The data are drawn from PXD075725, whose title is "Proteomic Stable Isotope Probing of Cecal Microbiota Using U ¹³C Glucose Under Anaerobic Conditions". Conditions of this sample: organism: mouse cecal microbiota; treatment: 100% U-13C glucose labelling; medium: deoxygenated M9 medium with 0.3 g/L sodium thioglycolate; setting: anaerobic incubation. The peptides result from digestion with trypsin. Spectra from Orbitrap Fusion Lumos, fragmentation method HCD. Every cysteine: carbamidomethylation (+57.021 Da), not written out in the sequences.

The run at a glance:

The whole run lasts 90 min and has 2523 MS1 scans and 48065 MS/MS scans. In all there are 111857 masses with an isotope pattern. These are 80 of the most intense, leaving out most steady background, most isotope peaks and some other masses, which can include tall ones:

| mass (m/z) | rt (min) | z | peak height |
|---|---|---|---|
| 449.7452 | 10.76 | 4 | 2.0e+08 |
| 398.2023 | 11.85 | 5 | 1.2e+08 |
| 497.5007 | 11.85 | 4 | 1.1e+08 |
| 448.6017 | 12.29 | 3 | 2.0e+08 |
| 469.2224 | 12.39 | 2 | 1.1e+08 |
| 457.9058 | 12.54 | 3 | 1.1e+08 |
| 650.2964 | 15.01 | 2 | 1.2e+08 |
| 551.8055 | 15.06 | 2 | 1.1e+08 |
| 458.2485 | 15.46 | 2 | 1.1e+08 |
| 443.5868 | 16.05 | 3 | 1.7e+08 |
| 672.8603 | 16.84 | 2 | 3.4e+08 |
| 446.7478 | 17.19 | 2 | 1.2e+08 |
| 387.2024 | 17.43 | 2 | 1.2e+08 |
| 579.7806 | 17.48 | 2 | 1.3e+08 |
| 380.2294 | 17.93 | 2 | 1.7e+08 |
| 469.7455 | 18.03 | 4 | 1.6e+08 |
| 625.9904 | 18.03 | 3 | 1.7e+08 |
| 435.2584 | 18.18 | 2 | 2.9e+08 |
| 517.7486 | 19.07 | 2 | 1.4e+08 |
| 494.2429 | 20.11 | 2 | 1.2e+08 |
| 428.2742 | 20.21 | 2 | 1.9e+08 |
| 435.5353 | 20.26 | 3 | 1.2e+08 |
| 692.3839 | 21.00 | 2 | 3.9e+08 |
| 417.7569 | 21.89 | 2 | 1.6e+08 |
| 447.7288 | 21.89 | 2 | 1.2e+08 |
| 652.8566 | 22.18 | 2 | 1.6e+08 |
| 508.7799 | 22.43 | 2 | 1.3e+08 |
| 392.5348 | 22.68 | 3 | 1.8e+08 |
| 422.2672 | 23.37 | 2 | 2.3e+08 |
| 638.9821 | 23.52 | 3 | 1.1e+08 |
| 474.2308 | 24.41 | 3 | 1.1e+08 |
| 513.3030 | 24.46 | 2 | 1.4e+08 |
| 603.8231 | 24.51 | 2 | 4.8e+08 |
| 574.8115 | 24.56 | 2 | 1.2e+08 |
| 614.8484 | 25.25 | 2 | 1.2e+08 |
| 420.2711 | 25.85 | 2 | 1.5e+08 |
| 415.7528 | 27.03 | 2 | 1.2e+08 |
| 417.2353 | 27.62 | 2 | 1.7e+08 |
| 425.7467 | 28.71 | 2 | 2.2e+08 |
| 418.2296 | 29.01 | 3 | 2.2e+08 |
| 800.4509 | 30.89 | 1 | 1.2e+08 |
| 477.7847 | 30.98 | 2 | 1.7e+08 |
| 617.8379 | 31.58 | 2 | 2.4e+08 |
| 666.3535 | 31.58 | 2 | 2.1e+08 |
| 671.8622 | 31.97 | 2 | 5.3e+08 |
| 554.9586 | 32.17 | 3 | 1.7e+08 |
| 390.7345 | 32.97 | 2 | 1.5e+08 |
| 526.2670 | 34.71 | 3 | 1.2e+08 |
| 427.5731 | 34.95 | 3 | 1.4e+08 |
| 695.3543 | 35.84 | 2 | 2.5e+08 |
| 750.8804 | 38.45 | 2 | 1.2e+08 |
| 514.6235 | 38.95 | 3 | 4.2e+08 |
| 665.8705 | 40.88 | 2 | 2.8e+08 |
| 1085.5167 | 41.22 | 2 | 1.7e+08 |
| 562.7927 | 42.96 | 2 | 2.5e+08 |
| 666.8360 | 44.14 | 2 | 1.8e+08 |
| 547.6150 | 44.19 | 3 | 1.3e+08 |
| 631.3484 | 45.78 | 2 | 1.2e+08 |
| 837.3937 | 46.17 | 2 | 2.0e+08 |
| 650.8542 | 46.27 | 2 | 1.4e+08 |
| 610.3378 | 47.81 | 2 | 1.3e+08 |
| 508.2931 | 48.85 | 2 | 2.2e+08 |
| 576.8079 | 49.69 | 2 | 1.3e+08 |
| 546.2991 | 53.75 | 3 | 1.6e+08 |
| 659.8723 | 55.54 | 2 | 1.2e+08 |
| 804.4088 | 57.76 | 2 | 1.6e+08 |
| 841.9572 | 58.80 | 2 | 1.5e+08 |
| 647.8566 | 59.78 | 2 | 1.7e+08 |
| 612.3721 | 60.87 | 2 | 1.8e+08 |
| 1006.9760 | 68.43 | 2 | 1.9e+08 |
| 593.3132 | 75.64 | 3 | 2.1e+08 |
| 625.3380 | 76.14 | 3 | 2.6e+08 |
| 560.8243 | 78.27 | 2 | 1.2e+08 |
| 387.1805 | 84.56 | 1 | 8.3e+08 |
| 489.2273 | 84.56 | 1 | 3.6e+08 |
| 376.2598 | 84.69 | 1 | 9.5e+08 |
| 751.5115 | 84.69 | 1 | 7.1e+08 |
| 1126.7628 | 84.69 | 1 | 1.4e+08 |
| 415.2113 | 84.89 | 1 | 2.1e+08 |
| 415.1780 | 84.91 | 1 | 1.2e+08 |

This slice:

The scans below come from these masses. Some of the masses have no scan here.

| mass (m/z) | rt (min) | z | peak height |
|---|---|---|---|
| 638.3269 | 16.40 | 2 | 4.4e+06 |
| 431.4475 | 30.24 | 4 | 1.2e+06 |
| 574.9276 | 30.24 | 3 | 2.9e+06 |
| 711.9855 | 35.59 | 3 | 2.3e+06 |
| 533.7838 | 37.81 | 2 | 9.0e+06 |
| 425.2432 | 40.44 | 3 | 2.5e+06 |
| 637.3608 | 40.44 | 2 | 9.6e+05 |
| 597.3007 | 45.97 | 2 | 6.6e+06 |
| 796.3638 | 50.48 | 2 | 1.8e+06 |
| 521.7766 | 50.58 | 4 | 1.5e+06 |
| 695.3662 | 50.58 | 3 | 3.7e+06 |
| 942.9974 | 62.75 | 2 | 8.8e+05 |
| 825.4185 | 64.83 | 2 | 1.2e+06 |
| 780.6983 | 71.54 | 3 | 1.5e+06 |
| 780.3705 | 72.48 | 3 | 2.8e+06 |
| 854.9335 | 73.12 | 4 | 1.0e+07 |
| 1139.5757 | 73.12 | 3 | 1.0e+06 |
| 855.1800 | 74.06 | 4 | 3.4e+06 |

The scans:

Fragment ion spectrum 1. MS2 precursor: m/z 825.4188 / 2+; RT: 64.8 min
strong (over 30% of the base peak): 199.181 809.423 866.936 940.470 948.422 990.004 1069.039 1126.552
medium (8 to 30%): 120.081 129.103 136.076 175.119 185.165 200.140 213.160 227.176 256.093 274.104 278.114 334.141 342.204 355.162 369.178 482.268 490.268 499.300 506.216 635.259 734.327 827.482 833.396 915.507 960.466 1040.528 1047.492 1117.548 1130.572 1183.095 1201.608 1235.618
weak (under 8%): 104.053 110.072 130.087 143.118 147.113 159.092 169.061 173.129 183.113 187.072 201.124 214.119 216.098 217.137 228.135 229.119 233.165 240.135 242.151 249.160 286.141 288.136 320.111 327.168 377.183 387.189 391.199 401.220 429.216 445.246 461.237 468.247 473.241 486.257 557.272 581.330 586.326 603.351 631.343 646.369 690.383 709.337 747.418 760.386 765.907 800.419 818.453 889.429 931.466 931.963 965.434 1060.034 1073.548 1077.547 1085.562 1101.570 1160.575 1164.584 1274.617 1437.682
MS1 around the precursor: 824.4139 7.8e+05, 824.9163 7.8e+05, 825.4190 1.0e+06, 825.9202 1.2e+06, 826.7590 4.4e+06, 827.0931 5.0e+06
Assignment: IVYNLVDVVEGNCR
Posterior probability: 99%
Marked peaks:
  136.076 Imm-Y
  175.119 y1
  185.165 a2
  213.160 b2
  473.241 b4-NH3
  490.268 b4
  506.216 y4
  586.326 b5-NH3
  603.351 b5
  635.259 y5
  734.327 y6
  800.419 b7-NH3
  833.396 y7
  948.422 y8
  1047.492 y9
  1160.575 y10
  1274.617 y11
  1437.682 y12

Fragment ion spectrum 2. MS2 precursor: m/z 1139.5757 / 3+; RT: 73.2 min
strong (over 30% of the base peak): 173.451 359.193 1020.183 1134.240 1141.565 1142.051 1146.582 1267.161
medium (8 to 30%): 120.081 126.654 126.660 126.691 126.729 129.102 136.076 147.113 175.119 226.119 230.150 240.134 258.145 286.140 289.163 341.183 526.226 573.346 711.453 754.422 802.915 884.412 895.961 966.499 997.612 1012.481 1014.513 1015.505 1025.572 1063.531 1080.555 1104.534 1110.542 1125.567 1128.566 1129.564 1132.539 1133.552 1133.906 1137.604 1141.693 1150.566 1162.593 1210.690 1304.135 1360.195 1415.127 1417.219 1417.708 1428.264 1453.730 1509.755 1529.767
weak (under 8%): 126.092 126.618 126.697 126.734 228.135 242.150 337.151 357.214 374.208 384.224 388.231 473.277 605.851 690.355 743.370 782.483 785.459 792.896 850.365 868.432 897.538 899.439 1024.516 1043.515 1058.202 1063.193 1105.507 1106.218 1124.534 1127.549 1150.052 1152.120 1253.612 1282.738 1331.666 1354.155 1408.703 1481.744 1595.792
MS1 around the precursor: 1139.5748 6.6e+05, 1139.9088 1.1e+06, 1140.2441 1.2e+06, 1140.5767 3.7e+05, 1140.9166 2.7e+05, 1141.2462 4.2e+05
Assignment: TKEPGANGEPLYLDVVECYAGKENAPLIVGGR
Posterior probability: 99%
Marked peaks:
  136.076 Imm-Y
  175.119 y1
  226.119 internal PGA
  230.150 b2
  289.163 y3
  341.183 b3-H2O
  359.193 b3
  374.208 internal PLY
  388.231 y4
  526.226 internal PGANGE
  605.851 y12^2+
  711.453 y7
  743.370 b14^2+
  782.483 y8
  792.896 b15^2+
  802.915 y15^2+
  884.412 b9
  966.499 y18^2+
  1015.505 y19-NH3^2+
  1020.183 y29^3+
  1025.572 y10
  1063.193 y30^3+
  1063.531 y30^3+ M+1
  1080.555 y20^2+
  1132.539 b21^2+
  1133.906 precursor-NH3^3+
  1134.240 precursor-NH3^3+ M+1
  1210.690 y12
  1267.161 y23^2+
  1331.666 y24^2+
  1360.195 y25^2+
  1408.703 y26-NH3^2+
  1417.219 y26^2+
  1529.767 y29^2+

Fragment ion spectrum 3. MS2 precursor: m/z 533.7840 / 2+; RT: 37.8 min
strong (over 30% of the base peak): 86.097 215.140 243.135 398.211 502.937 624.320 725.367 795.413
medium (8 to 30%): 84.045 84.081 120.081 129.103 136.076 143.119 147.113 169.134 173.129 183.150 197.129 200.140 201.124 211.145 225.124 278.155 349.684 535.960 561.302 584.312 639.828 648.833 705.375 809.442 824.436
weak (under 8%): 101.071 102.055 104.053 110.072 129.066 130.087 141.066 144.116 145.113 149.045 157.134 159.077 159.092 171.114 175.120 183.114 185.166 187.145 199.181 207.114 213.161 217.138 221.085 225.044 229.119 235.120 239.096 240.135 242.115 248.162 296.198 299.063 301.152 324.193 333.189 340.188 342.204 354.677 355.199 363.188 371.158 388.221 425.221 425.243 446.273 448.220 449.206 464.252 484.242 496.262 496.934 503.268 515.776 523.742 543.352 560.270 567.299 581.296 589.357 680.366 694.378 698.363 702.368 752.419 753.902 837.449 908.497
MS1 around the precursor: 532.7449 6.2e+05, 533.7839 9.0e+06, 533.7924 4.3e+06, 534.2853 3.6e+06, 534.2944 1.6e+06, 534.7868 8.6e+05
Assignment: ELVTGAAFMK
Posterior probability: 99%
Marked peaks:
  84.045 Imm-E-H2O
  84.081 Imm-K-NH3
  86.097 Imm-L/I
  102.055 a1
  104.053 Imm-M
  120.081 Imm-F
  129.103 y1-H2O
  130.087 y1-NH3
  147.113 y1
  215.140 a2
  225.124 b2-H2O
  243.135 b2
  278.155 y2
  301.152 internal TGAA
  324.193 b3-H2O
  342.204 b3
  354.677 y7-NH3^2+
  363.188 y7^2+
  425.221 y3
  425.243 b4-H2O
  496.262 y4
  567.299 y5
  624.320 y6
  725.367 y7
  824.436 y8

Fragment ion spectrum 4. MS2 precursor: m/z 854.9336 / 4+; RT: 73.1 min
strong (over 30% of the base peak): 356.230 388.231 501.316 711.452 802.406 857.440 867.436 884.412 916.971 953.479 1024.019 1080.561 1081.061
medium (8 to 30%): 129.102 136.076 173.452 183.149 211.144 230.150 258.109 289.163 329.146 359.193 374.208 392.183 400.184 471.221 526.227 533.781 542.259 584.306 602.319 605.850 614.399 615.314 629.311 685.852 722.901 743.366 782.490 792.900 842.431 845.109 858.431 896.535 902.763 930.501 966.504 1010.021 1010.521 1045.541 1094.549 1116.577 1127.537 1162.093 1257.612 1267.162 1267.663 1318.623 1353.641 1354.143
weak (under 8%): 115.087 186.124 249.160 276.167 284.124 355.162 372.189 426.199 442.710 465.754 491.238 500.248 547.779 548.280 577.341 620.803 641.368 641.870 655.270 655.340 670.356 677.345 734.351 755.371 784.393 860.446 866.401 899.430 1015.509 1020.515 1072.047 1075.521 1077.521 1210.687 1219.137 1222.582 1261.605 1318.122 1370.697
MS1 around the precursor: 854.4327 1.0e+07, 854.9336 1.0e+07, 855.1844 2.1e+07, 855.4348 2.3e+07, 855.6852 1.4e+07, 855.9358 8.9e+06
The same neutral mass as scan 2, at another charge and at about the same time. Recurring here: that scan's y4, y7, y8, y12, y12^2+, y18^2+, y20^2+ and y23^2+.
Assignment: TKEPGANGEPLYLDVVECYAGKENAPLIVGGR
Posterior probability: 99%
Marked peaks:
  136.076 Imm-Y
  183.149 internal PL-CO
  186.124 internal GK
  211.144 internal PL
  230.150 b2
  284.124 internal EPG
  289.163 y3
  355.162 internal EPGA
  356.230 y7^2+
  359.193 b3
  372.189 internal KEN
  374.208 internal PLY
  388.231 y4
  392.183 internal YLD
  442.710 b9^2+
  491.238 b10^2+
  501.316 y5
  526.227 internal PGANGE
  547.779 b11^2+
  548.280 b11^2+ M+1
  577.341 y11^2+
  584.306 b6
  602.319 internal PLYLD
  605.850 y12^2+
  614.399 y6
  620.803 b12-NH3^2+
  629.311 b12^2+
  641.368 y13^2+
  641.870 y13^2+ M+1
  677.345 b13-NH3^2+
  685.852 b13^2+
  711.452 y7
  722.901 y14^2+
  743.366 b14^2+
  755.371 b8
  782.490 y8
  784.393 b15-NH3^2+
  792.900 b15^2+
  842.431 b16^2+
  845.109 y23^3+
  858.431 y16-H2O^2+
  866.401 b9-H2O
  867.436 y16^2+
  884.412 b9
  896.535 y9
  902.763 b25^3+
  916.971 y17^2+
  966.504 y18^2+
  1015.509 y19-NH3^2+
  1024.019 y19^2+
  1072.047 y20-NH3^2+
  1077.521 b11-NH3
  1080.561 y20^2+
  1081.061 y20^2+ M+1
  1094.549 b11
  1162.093 y21^2+
  1210.687 y12
  1257.612 b12
  1267.162 y23^2+
  1267.663 y23^2+ M+1
  1318.122 b24^2+
  1318.623 b24^2+ M+1
  1353.641 b25^2+
  1354.143 b25^2+ M+1
  1370.697 b13

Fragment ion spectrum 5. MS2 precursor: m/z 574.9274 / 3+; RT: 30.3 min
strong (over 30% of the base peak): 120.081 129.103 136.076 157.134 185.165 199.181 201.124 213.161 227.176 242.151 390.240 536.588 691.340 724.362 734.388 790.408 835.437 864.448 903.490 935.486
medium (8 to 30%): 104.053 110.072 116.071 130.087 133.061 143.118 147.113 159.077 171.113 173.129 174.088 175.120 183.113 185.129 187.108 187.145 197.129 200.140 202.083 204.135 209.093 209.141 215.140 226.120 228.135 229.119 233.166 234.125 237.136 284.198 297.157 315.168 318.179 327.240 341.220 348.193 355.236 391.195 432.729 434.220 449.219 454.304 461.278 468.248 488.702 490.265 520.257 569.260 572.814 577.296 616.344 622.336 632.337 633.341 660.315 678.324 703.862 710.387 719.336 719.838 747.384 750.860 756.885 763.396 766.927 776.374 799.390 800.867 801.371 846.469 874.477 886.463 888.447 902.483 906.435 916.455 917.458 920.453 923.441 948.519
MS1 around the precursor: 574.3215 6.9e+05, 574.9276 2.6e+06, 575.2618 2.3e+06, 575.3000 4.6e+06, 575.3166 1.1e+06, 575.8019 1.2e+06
Assignment: DCKDRWDMAEQLR
Posterior probability: 90%
Marked peaks:
  104.053 Imm-M
  175.120 y1
  488.702 b7^2+
  536.588 y12^3+
  569.260 precursor-NH3^3+
  616.344 y5
  660.315 y10^2+
  724.362 y11^2+
  747.384 y6
Likely also present: NSLTTLAMGGGK/2 at m/z 575.30, with y1 147.113, b2 202.083, y2 204.135, b3 315.168, y4 318.179, y5 449.219, y6 520.257, y7 633.341, y8 734.388, y9 835.437, y10 948.519

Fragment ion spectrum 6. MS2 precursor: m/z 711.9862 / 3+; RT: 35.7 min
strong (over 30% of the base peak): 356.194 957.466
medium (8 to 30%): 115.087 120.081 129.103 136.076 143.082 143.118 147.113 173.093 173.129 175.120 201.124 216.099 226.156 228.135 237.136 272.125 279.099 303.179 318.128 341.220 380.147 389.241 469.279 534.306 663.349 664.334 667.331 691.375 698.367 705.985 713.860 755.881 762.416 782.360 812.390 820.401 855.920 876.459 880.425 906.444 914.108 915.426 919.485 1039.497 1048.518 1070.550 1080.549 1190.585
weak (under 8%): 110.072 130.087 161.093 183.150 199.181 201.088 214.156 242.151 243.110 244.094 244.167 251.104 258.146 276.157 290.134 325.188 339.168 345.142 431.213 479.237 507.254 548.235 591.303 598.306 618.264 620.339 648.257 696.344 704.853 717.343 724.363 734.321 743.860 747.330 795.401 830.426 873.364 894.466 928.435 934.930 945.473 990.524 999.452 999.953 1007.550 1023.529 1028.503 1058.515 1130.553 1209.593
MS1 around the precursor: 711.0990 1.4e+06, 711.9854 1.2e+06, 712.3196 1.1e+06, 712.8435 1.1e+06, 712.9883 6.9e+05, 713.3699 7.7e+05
Assignment: YDTMHGKFDGTVDYDLEK
Posterior probability: 99%
Marked peaks:
  110.072 Imm-H
  120.081 Imm-F
  129.103 y1-H2O
  130.087 y1-NH3
  136.076 Imm-Y
  147.113 y1
  251.104 a2
  258.146 y2-H2O
  276.157 y2
  279.099 b2
  380.147 b3
  389.241 y3
  548.235 b9^2+
  618.264 b11-H2O^2+
  667.331 y5
  705.985 precursor-H2O^3+
  734.321 b13^2+
  743.860 y13^2+
  782.360 y6
  812.390 y14^2+
  873.364 b15^2+
  928.435 y16^2+
  1039.497 y9

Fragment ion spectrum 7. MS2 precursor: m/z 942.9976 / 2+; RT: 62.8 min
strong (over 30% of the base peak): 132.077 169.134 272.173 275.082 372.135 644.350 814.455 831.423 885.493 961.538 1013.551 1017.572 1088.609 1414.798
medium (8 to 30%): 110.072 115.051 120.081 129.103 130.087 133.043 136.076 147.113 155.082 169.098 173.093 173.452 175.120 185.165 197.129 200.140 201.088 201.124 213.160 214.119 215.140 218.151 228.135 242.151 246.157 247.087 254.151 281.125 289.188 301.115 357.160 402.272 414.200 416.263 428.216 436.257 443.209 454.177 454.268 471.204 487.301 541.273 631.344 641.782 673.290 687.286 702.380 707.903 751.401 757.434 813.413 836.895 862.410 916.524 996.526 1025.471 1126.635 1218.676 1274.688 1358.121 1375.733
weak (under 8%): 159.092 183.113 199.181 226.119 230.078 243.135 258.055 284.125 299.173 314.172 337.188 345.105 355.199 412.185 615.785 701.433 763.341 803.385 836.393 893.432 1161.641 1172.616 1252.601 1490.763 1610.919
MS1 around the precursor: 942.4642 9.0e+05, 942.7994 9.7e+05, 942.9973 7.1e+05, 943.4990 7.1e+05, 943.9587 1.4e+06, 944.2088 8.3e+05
Assignment: NCPVPVGTVPIYQALEK
Posterior probability: 99%
Marked peaks:
  129.103 y1-H2O
  130.087 y1-NH3
  133.043 Imm-C(cam)
  136.076 Imm-Y
  147.113 y1
  247.087 a2
  254.151 internal PVG
  258.055 b2-NH3
  275.082 b2
  314.172 internal ALE
  355.199 internal PVGT
  357.160 internal CPV
  372.135 b3
  443.209 a4
  454.177 b4-NH3
  454.268 internal PVGTV
  471.204 b4
  707.903 y13^2+
  751.401 y6
  757.434 y14^2+
  961.538 y8
  1218.676 y11
  1414.798 y13
  1610.919 y15

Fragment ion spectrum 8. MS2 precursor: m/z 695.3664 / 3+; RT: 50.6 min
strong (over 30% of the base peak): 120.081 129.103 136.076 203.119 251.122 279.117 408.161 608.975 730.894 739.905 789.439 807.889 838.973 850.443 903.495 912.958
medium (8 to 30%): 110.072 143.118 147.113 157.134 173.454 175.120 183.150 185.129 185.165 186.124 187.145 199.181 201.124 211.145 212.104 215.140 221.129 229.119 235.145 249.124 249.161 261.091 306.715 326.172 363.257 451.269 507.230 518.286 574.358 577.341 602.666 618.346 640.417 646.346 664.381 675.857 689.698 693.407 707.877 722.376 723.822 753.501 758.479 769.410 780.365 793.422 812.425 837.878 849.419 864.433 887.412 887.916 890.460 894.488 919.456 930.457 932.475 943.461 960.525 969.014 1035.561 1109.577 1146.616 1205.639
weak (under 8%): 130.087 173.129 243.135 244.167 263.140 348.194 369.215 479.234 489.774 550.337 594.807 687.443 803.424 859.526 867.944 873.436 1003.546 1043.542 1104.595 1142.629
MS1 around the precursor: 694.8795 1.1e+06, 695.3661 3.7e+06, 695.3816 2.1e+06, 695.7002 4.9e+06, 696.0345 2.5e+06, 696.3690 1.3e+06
Assignment: FMEVVKDSLGKGENVYLR
Posterior probability: 99%
Marked peaks:
  120.081 Imm-F
  136.076 Imm-Y
  173.129 internal SL-CO
  175.120 y1
  186.124 internal GK
  201.124 internal SL
  229.119 internal EV
  235.145 internal VY-CO
  251.122 a2
  261.091 internal ME
  263.140 internal VY
  279.117 b2
  408.161 b3
  451.269 y3
  479.234 a4
  489.774 y8^2+
  507.230 b4
  518.286 y9^2+
  550.337 y4
  602.666 y16^3+
  618.346 y11^2+
  646.346 b12^2+
  664.381 y5
  675.857 y12^2+
  689.698 precursor-NH3^3+
  730.894 y13-H2O^2+
  739.905 y13^2+
  789.439 y14^2+
  793.422 y6
  838.973 y15^2+
  849.419 b7
  850.443 y7
  894.488 y16-H2O^2+
  903.495 y16^2+
  960.525 y8-H2O
  969.014 y17^2+
  1035.561 y9
Likely also present: AITTLSDAIIESR/2 at m/z 695.38, with b2 185.129, y7 803.424, y8 890.460, y9 1003.546, y10 1104.595, y11 1205.639

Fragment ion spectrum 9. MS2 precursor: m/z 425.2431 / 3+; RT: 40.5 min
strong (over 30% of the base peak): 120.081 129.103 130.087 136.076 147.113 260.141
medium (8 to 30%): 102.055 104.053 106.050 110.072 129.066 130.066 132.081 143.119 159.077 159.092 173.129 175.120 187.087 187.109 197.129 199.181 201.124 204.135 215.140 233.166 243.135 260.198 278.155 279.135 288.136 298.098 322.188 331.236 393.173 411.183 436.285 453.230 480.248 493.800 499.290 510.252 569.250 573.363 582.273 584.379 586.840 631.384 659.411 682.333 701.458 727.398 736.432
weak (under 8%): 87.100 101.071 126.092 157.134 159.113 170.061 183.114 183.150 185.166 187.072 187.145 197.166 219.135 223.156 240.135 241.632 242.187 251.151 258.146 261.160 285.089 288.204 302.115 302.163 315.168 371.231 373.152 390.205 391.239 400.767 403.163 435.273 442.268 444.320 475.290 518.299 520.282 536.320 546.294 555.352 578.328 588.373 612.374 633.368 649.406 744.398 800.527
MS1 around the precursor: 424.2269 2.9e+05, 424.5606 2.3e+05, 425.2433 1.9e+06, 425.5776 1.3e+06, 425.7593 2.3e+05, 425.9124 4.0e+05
Assignment: TWDAVKEIAIK
Posterior probability: 99%
Marked peaks:
  102.055 Imm-E
  129.103 y1-H2O
  130.087 y1-NH3
  147.113 y1
  159.092 Imm-W
  242.187 y2-H2O
  260.141 a2
  260.198 y2
  288.136 b2
  331.236 y3
  371.231 internal KEI
  373.152 internal WDA
  400.767 y7^2+
  403.163 b3
  436.285 y8^2+
  442.268 internal KEIA
  444.320 y4
  493.800 y9^2+
  555.352 y5-H2O
  573.363 y5
  578.328 y10-NH3^2+
  586.840 y10^2+
  701.458 y6
  800.527 y7

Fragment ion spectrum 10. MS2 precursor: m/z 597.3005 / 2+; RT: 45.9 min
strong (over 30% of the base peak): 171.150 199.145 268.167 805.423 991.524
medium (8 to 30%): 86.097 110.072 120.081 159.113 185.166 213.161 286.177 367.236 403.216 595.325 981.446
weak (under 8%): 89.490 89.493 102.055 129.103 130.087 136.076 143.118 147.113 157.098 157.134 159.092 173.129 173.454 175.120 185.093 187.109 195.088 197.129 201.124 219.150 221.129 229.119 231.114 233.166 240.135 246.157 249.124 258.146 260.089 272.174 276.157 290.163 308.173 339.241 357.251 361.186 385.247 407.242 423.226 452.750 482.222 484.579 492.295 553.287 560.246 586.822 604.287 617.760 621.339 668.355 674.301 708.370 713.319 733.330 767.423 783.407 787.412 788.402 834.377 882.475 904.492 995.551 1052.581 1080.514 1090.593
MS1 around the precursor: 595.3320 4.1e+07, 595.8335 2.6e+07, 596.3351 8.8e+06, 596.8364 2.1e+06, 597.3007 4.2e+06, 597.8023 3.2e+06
Assignment: IVFTEGWDAR
Posterior probability: 99%
Marked peaks:
  86.097 Imm-L/I
  102.055 Imm-E
  120.081 Imm-F
  159.092 Imm-W
  175.120 y1
  185.166 a2
  213.161 b2
  246.157 y2
  361.186 y3
  482.222 y8-H2O^2+
  604.287 y5
  733.330 y6
  834.377 y7
  981.446 y8
  1080.514 y9

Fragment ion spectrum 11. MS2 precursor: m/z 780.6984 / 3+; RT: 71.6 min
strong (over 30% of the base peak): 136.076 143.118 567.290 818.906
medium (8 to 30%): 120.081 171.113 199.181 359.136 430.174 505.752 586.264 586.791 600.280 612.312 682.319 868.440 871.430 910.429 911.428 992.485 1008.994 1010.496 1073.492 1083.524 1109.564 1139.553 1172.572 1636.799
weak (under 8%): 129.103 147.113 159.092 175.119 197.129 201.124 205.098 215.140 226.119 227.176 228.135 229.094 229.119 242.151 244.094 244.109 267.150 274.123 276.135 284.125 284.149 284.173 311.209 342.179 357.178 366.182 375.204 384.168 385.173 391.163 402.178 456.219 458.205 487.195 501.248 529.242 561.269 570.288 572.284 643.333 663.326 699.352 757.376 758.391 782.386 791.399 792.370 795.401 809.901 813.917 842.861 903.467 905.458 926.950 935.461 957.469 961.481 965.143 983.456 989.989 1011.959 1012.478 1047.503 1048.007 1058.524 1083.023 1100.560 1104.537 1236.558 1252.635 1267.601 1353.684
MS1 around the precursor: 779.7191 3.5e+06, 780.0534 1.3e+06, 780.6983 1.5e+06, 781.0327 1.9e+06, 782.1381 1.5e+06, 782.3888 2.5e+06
Assignment: FGIGPAIEN(+0.98)GFYYDIDPGEHK
Posterior probability: 95%
Marked peaks:
  120.081 Imm-F
  129.103 y1-H2O
  136.076 Imm-Y
  147.113 y1
  205.098 b2
  226.119 internal GPA
  228.135 internal GIG
  284.125 internal PGE
  284.149 y5^2+
  284.173 y2
  375.204 b4
  567.290 y5
  682.319 y6
  795.401 y7
  842.861 y14^2+
  910.429 y8
  957.469 b10
  983.456 y17^2+
  1011.959 y18^2+
  1073.492 y9
  1104.537 b11
  1236.558 y10
  1267.601 b12

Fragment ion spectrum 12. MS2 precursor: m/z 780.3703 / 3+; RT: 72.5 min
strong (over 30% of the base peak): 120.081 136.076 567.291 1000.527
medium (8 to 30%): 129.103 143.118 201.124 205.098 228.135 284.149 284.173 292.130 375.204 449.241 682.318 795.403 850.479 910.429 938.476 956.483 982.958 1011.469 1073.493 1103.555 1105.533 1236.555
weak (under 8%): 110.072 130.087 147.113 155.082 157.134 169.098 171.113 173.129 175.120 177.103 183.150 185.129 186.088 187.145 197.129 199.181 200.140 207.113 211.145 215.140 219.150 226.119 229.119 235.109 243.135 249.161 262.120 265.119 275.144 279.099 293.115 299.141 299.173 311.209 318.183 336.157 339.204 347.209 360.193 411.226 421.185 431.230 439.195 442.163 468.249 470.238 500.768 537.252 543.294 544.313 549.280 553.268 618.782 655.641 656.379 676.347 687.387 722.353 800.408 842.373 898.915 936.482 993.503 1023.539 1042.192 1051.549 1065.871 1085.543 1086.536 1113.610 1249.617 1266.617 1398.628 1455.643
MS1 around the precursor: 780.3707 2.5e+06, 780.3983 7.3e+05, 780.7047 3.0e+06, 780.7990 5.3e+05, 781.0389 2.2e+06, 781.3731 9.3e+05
Relative to scan 11, the neutral mass is about 0.98 Da lighter. Shared peaks include scan 11's y2, y5, y5^2+, y6, y7, y8, y9 and y10. Moved by the same mass, divided by the ion's charge: that scan's b10 to 956.483, b11 to 1103.555, b12 to 1266.617, y14^2+ to 842.373, y17^2+ to 982.958.
Assignment: FGIGPAIENGFYYDIDPGEHK
Posterior probability: 99%
Marked peaks:
  110.072 Imm-H
  120.081 Imm-F
  129.103 y1-H2O
  130.087 y1-NH3
  136.076 Imm-Y
  143.118 internal GI-CO
  147.113 y1
  155.082 internal GP
  157.134 internal AI-CO
  169.098 internal PA
  171.113 internal GI
  177.103 a2
  185.129 internal AI
  201.124 internal DI-CO
  205.098 b2
  207.113 y3^2+
  215.140 internal IE-CO
  226.119 internal GPA
  228.135 internal GIG
  229.119 internal DI
  243.135 internal IE
  275.144 y5-H2O^2+
  279.099 internal YD
  284.149 y5^2+
  284.173 y2
  318.183 b3
  339.204 internal IGPA
  347.209 a4
  375.204 b4
  411.226 internal PAIE
  421.185 internal PGEH
  442.163 internal YYD
  470.238 y4
  537.252 y9^2+
  543.294 b6
  549.280 y5-H2O
  567.291 y5
  618.782 y10^2+
  656.379 b7
  682.318 y6
  795.403 y7
  842.373 y14^2+
  898.915 y15^2+
  910.429 y8
  938.476 b10-H2O
  956.483 b10
  982.958 y17^2+
  1011.469 y18^2+
  1073.493 y9
  1085.543 b11-H2O
  1086.536 b11-NH3
  1103.555 b11
  1236.555 y10
  1266.617 b12

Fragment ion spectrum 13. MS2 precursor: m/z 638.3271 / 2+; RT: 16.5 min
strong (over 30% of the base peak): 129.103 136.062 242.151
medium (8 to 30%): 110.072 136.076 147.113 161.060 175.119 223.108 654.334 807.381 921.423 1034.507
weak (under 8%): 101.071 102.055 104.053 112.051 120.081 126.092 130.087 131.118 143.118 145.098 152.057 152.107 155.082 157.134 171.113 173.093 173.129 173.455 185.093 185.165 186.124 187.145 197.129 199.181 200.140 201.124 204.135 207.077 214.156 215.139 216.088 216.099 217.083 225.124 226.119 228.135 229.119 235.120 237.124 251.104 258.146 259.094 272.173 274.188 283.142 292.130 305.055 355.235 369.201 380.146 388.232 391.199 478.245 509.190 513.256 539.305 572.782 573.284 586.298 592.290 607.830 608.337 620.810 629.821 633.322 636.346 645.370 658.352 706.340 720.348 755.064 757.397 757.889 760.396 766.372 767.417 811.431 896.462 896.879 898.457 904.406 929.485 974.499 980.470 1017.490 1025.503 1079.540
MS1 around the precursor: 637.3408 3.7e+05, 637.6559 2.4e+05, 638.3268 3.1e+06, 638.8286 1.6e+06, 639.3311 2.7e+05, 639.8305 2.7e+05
Assignment: IQINSQNTAMR
Posterior probability: 99%
Marked peaks:
  101.071 Imm-Q
  104.053 Imm-M
  175.119 y1
  214.156 a2
  225.124 b2-NH3
  242.151 b2
  355.235 b3
  478.245 y4
  572.782 y10-H2O^2+
  573.284 y10-H2O^2+ M+1
  592.290 y5
  629.821 precursor-NH3^2+
  720.348 y6
  807.381 y7
  921.423 y8
  1017.490 y9-NH3
  1034.507 y9

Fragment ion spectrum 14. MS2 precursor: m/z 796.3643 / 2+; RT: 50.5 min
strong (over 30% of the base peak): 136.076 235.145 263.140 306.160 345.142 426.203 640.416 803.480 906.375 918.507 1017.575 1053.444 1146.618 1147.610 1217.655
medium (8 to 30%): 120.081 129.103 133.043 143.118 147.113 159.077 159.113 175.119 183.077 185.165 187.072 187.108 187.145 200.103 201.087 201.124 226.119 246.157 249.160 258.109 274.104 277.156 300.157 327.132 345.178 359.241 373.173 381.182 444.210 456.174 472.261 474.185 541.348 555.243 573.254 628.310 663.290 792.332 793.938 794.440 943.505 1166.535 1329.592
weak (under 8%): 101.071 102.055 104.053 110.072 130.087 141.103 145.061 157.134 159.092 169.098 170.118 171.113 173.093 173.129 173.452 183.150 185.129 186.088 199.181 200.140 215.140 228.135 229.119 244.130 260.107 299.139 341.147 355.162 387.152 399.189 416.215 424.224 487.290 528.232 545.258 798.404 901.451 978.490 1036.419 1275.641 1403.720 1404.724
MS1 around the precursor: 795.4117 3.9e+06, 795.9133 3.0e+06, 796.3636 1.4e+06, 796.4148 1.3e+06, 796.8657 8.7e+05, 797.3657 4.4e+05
Assignment: YVYLFNEGNADMR
Posterior probability: 99%
Marked peaks:
  102.055 Imm-E
  104.053 Imm-M
  120.081 Imm-F
  136.076 Imm-Y
  175.119 y1
  235.145 a2
  263.140 b2
  306.160 y2
  424.224 internal YLF
  426.203 b3
  663.290 y6
  792.332 y7
  906.375 y8
  1036.419 y9-NH3
  1053.444 y9
  1166.535 y10
  1329.592 y11

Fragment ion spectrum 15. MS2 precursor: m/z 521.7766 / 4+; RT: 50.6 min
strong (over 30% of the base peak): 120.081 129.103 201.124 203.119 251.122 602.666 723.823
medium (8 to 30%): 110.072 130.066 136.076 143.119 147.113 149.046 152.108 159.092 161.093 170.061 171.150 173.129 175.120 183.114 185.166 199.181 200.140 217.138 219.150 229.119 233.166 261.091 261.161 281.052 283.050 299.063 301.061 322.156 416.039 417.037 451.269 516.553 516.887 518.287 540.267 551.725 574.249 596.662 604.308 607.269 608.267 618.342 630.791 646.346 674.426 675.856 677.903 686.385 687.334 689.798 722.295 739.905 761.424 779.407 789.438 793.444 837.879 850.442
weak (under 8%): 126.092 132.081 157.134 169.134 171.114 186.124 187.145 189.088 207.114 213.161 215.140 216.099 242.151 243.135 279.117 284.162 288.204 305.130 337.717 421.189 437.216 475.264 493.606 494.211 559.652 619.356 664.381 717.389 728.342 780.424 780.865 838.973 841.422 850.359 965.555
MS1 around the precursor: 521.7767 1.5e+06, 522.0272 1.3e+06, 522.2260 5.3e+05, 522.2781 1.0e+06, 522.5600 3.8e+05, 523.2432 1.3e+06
The same neutral mass as scan 8, in a different charge state and at about the same time. Shared peaks include scan 8's y7, y9^2+, y11^2+, y12^2+, y13^2+, y14^2+, y15^2+ and y16^3+.
Assignment: FMEVVKDSLGKGENVYLR
Posterior probability: 99%
Marked peaks:
  120.081 Imm-F
  136.076 Imm-Y
  175.120 y1
  251.122 a2
  279.117 b2
  288.204 y2
  451.269 y3
  493.606 y13^3+
  518.287 y9^2+
  559.652 y15^3+
  602.666 y16^3+
  618.342 y11^2+
  646.346 b12^2+
  664.381 y5
  675.856 y12^2+
  739.905 y13^2+
  789.438 y14^2+
  838.973 y15^2+
  850.442 y7
Likely also present: WYLDHQDWMDR/3 at m/z 522.23, with y3 421.189, y4 607.269, y5 722.295, y6 850.359

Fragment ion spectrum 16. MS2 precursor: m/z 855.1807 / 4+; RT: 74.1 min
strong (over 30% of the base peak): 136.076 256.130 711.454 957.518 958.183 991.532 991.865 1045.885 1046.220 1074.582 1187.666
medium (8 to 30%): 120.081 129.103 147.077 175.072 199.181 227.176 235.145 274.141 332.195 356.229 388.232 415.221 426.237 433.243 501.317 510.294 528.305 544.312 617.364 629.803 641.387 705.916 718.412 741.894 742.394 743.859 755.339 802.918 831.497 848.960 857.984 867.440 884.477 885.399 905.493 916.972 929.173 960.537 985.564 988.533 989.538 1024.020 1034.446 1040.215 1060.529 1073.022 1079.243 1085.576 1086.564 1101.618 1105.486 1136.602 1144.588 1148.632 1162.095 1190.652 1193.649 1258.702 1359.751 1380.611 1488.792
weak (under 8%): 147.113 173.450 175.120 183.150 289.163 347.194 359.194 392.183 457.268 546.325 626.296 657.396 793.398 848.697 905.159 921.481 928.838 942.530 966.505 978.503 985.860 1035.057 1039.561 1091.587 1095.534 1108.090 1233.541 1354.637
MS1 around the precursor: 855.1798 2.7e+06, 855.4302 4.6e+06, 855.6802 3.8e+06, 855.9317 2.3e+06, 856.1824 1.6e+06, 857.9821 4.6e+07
Relative to scan 4, this peptide measures about 0.99 Da heavier. The peaks in common include scan 4's y5, y7, y7^2+, y16^2+, y17^2+, y18^2+, y19^2+ and y21^2+. Shifted by that mass, divided by the ion's charge: that scan's b9 to 885.399, b11 to 1095.534, b12^2+ to 629.803, b14^2+ to 743.859, b15^2+ to 793.398.
Assignment: TKEPGAN(+0.98)GEPLYLDVVECYAGKENAPLIVGGR
Posterior probability: 85%
Marked peaks:
  136.076 Imm-Y
  175.120 y1
  289.163 y3
  356.229 y7^2+
  359.194 b3
  388.232 y4
  501.317 y5
  629.803 b12^2+
  711.454 y7
  743.859 b14^2+
  793.398 b15^2+
  802.918 y15^2+
  867.440 y16^2+
  885.399 b9
  916.972 y17^2+
  966.505 y18^2+
  1024.020 y19^2+
  1095.534 b11
  1162.095 y21^2+

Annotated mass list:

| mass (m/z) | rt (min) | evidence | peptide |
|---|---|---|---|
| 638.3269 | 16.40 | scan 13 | IQINSQNTAMR |
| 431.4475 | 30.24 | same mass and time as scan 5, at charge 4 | DCKDRWDMAEQLR |
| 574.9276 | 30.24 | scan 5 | DCKDRWDMAEQLR |
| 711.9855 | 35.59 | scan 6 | YDTMHGKFDGTVDYDLEK |
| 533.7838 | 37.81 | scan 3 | ELVTGAAFMK |
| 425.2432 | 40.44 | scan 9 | TWDAVKEIAIK |
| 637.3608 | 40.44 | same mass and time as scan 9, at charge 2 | TWDAVKEIAIK |
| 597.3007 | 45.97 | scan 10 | IVFTEGWDAR |
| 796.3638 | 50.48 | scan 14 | YVYLFNEGNADMR |
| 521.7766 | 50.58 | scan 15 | FMEVVKDSLGKGENVYLR |
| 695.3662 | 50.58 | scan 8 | FMEVVKDSLGKGENVYLR |
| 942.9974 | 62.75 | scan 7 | NCPVPVGTVPIYQALEK |
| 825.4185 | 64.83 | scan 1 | IVYNLVDVVEGNCR |
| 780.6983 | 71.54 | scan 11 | FGIGPAIEN(+0.98)GFYYDIDPGEHK |
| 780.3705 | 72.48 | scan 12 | FGIGPAIENGFYYDIDPGEHK |
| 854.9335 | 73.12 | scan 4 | TKEPGANGEPLYLDVVECYAGKENAPLIVGGR |
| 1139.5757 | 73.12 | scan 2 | TKEPGANGEPLYLDVVECYAGKENAPLIVGGR |
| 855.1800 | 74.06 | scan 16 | TKEPGAN(+0.98)GEPLYLDVVECYAGKENAPLIVGGR |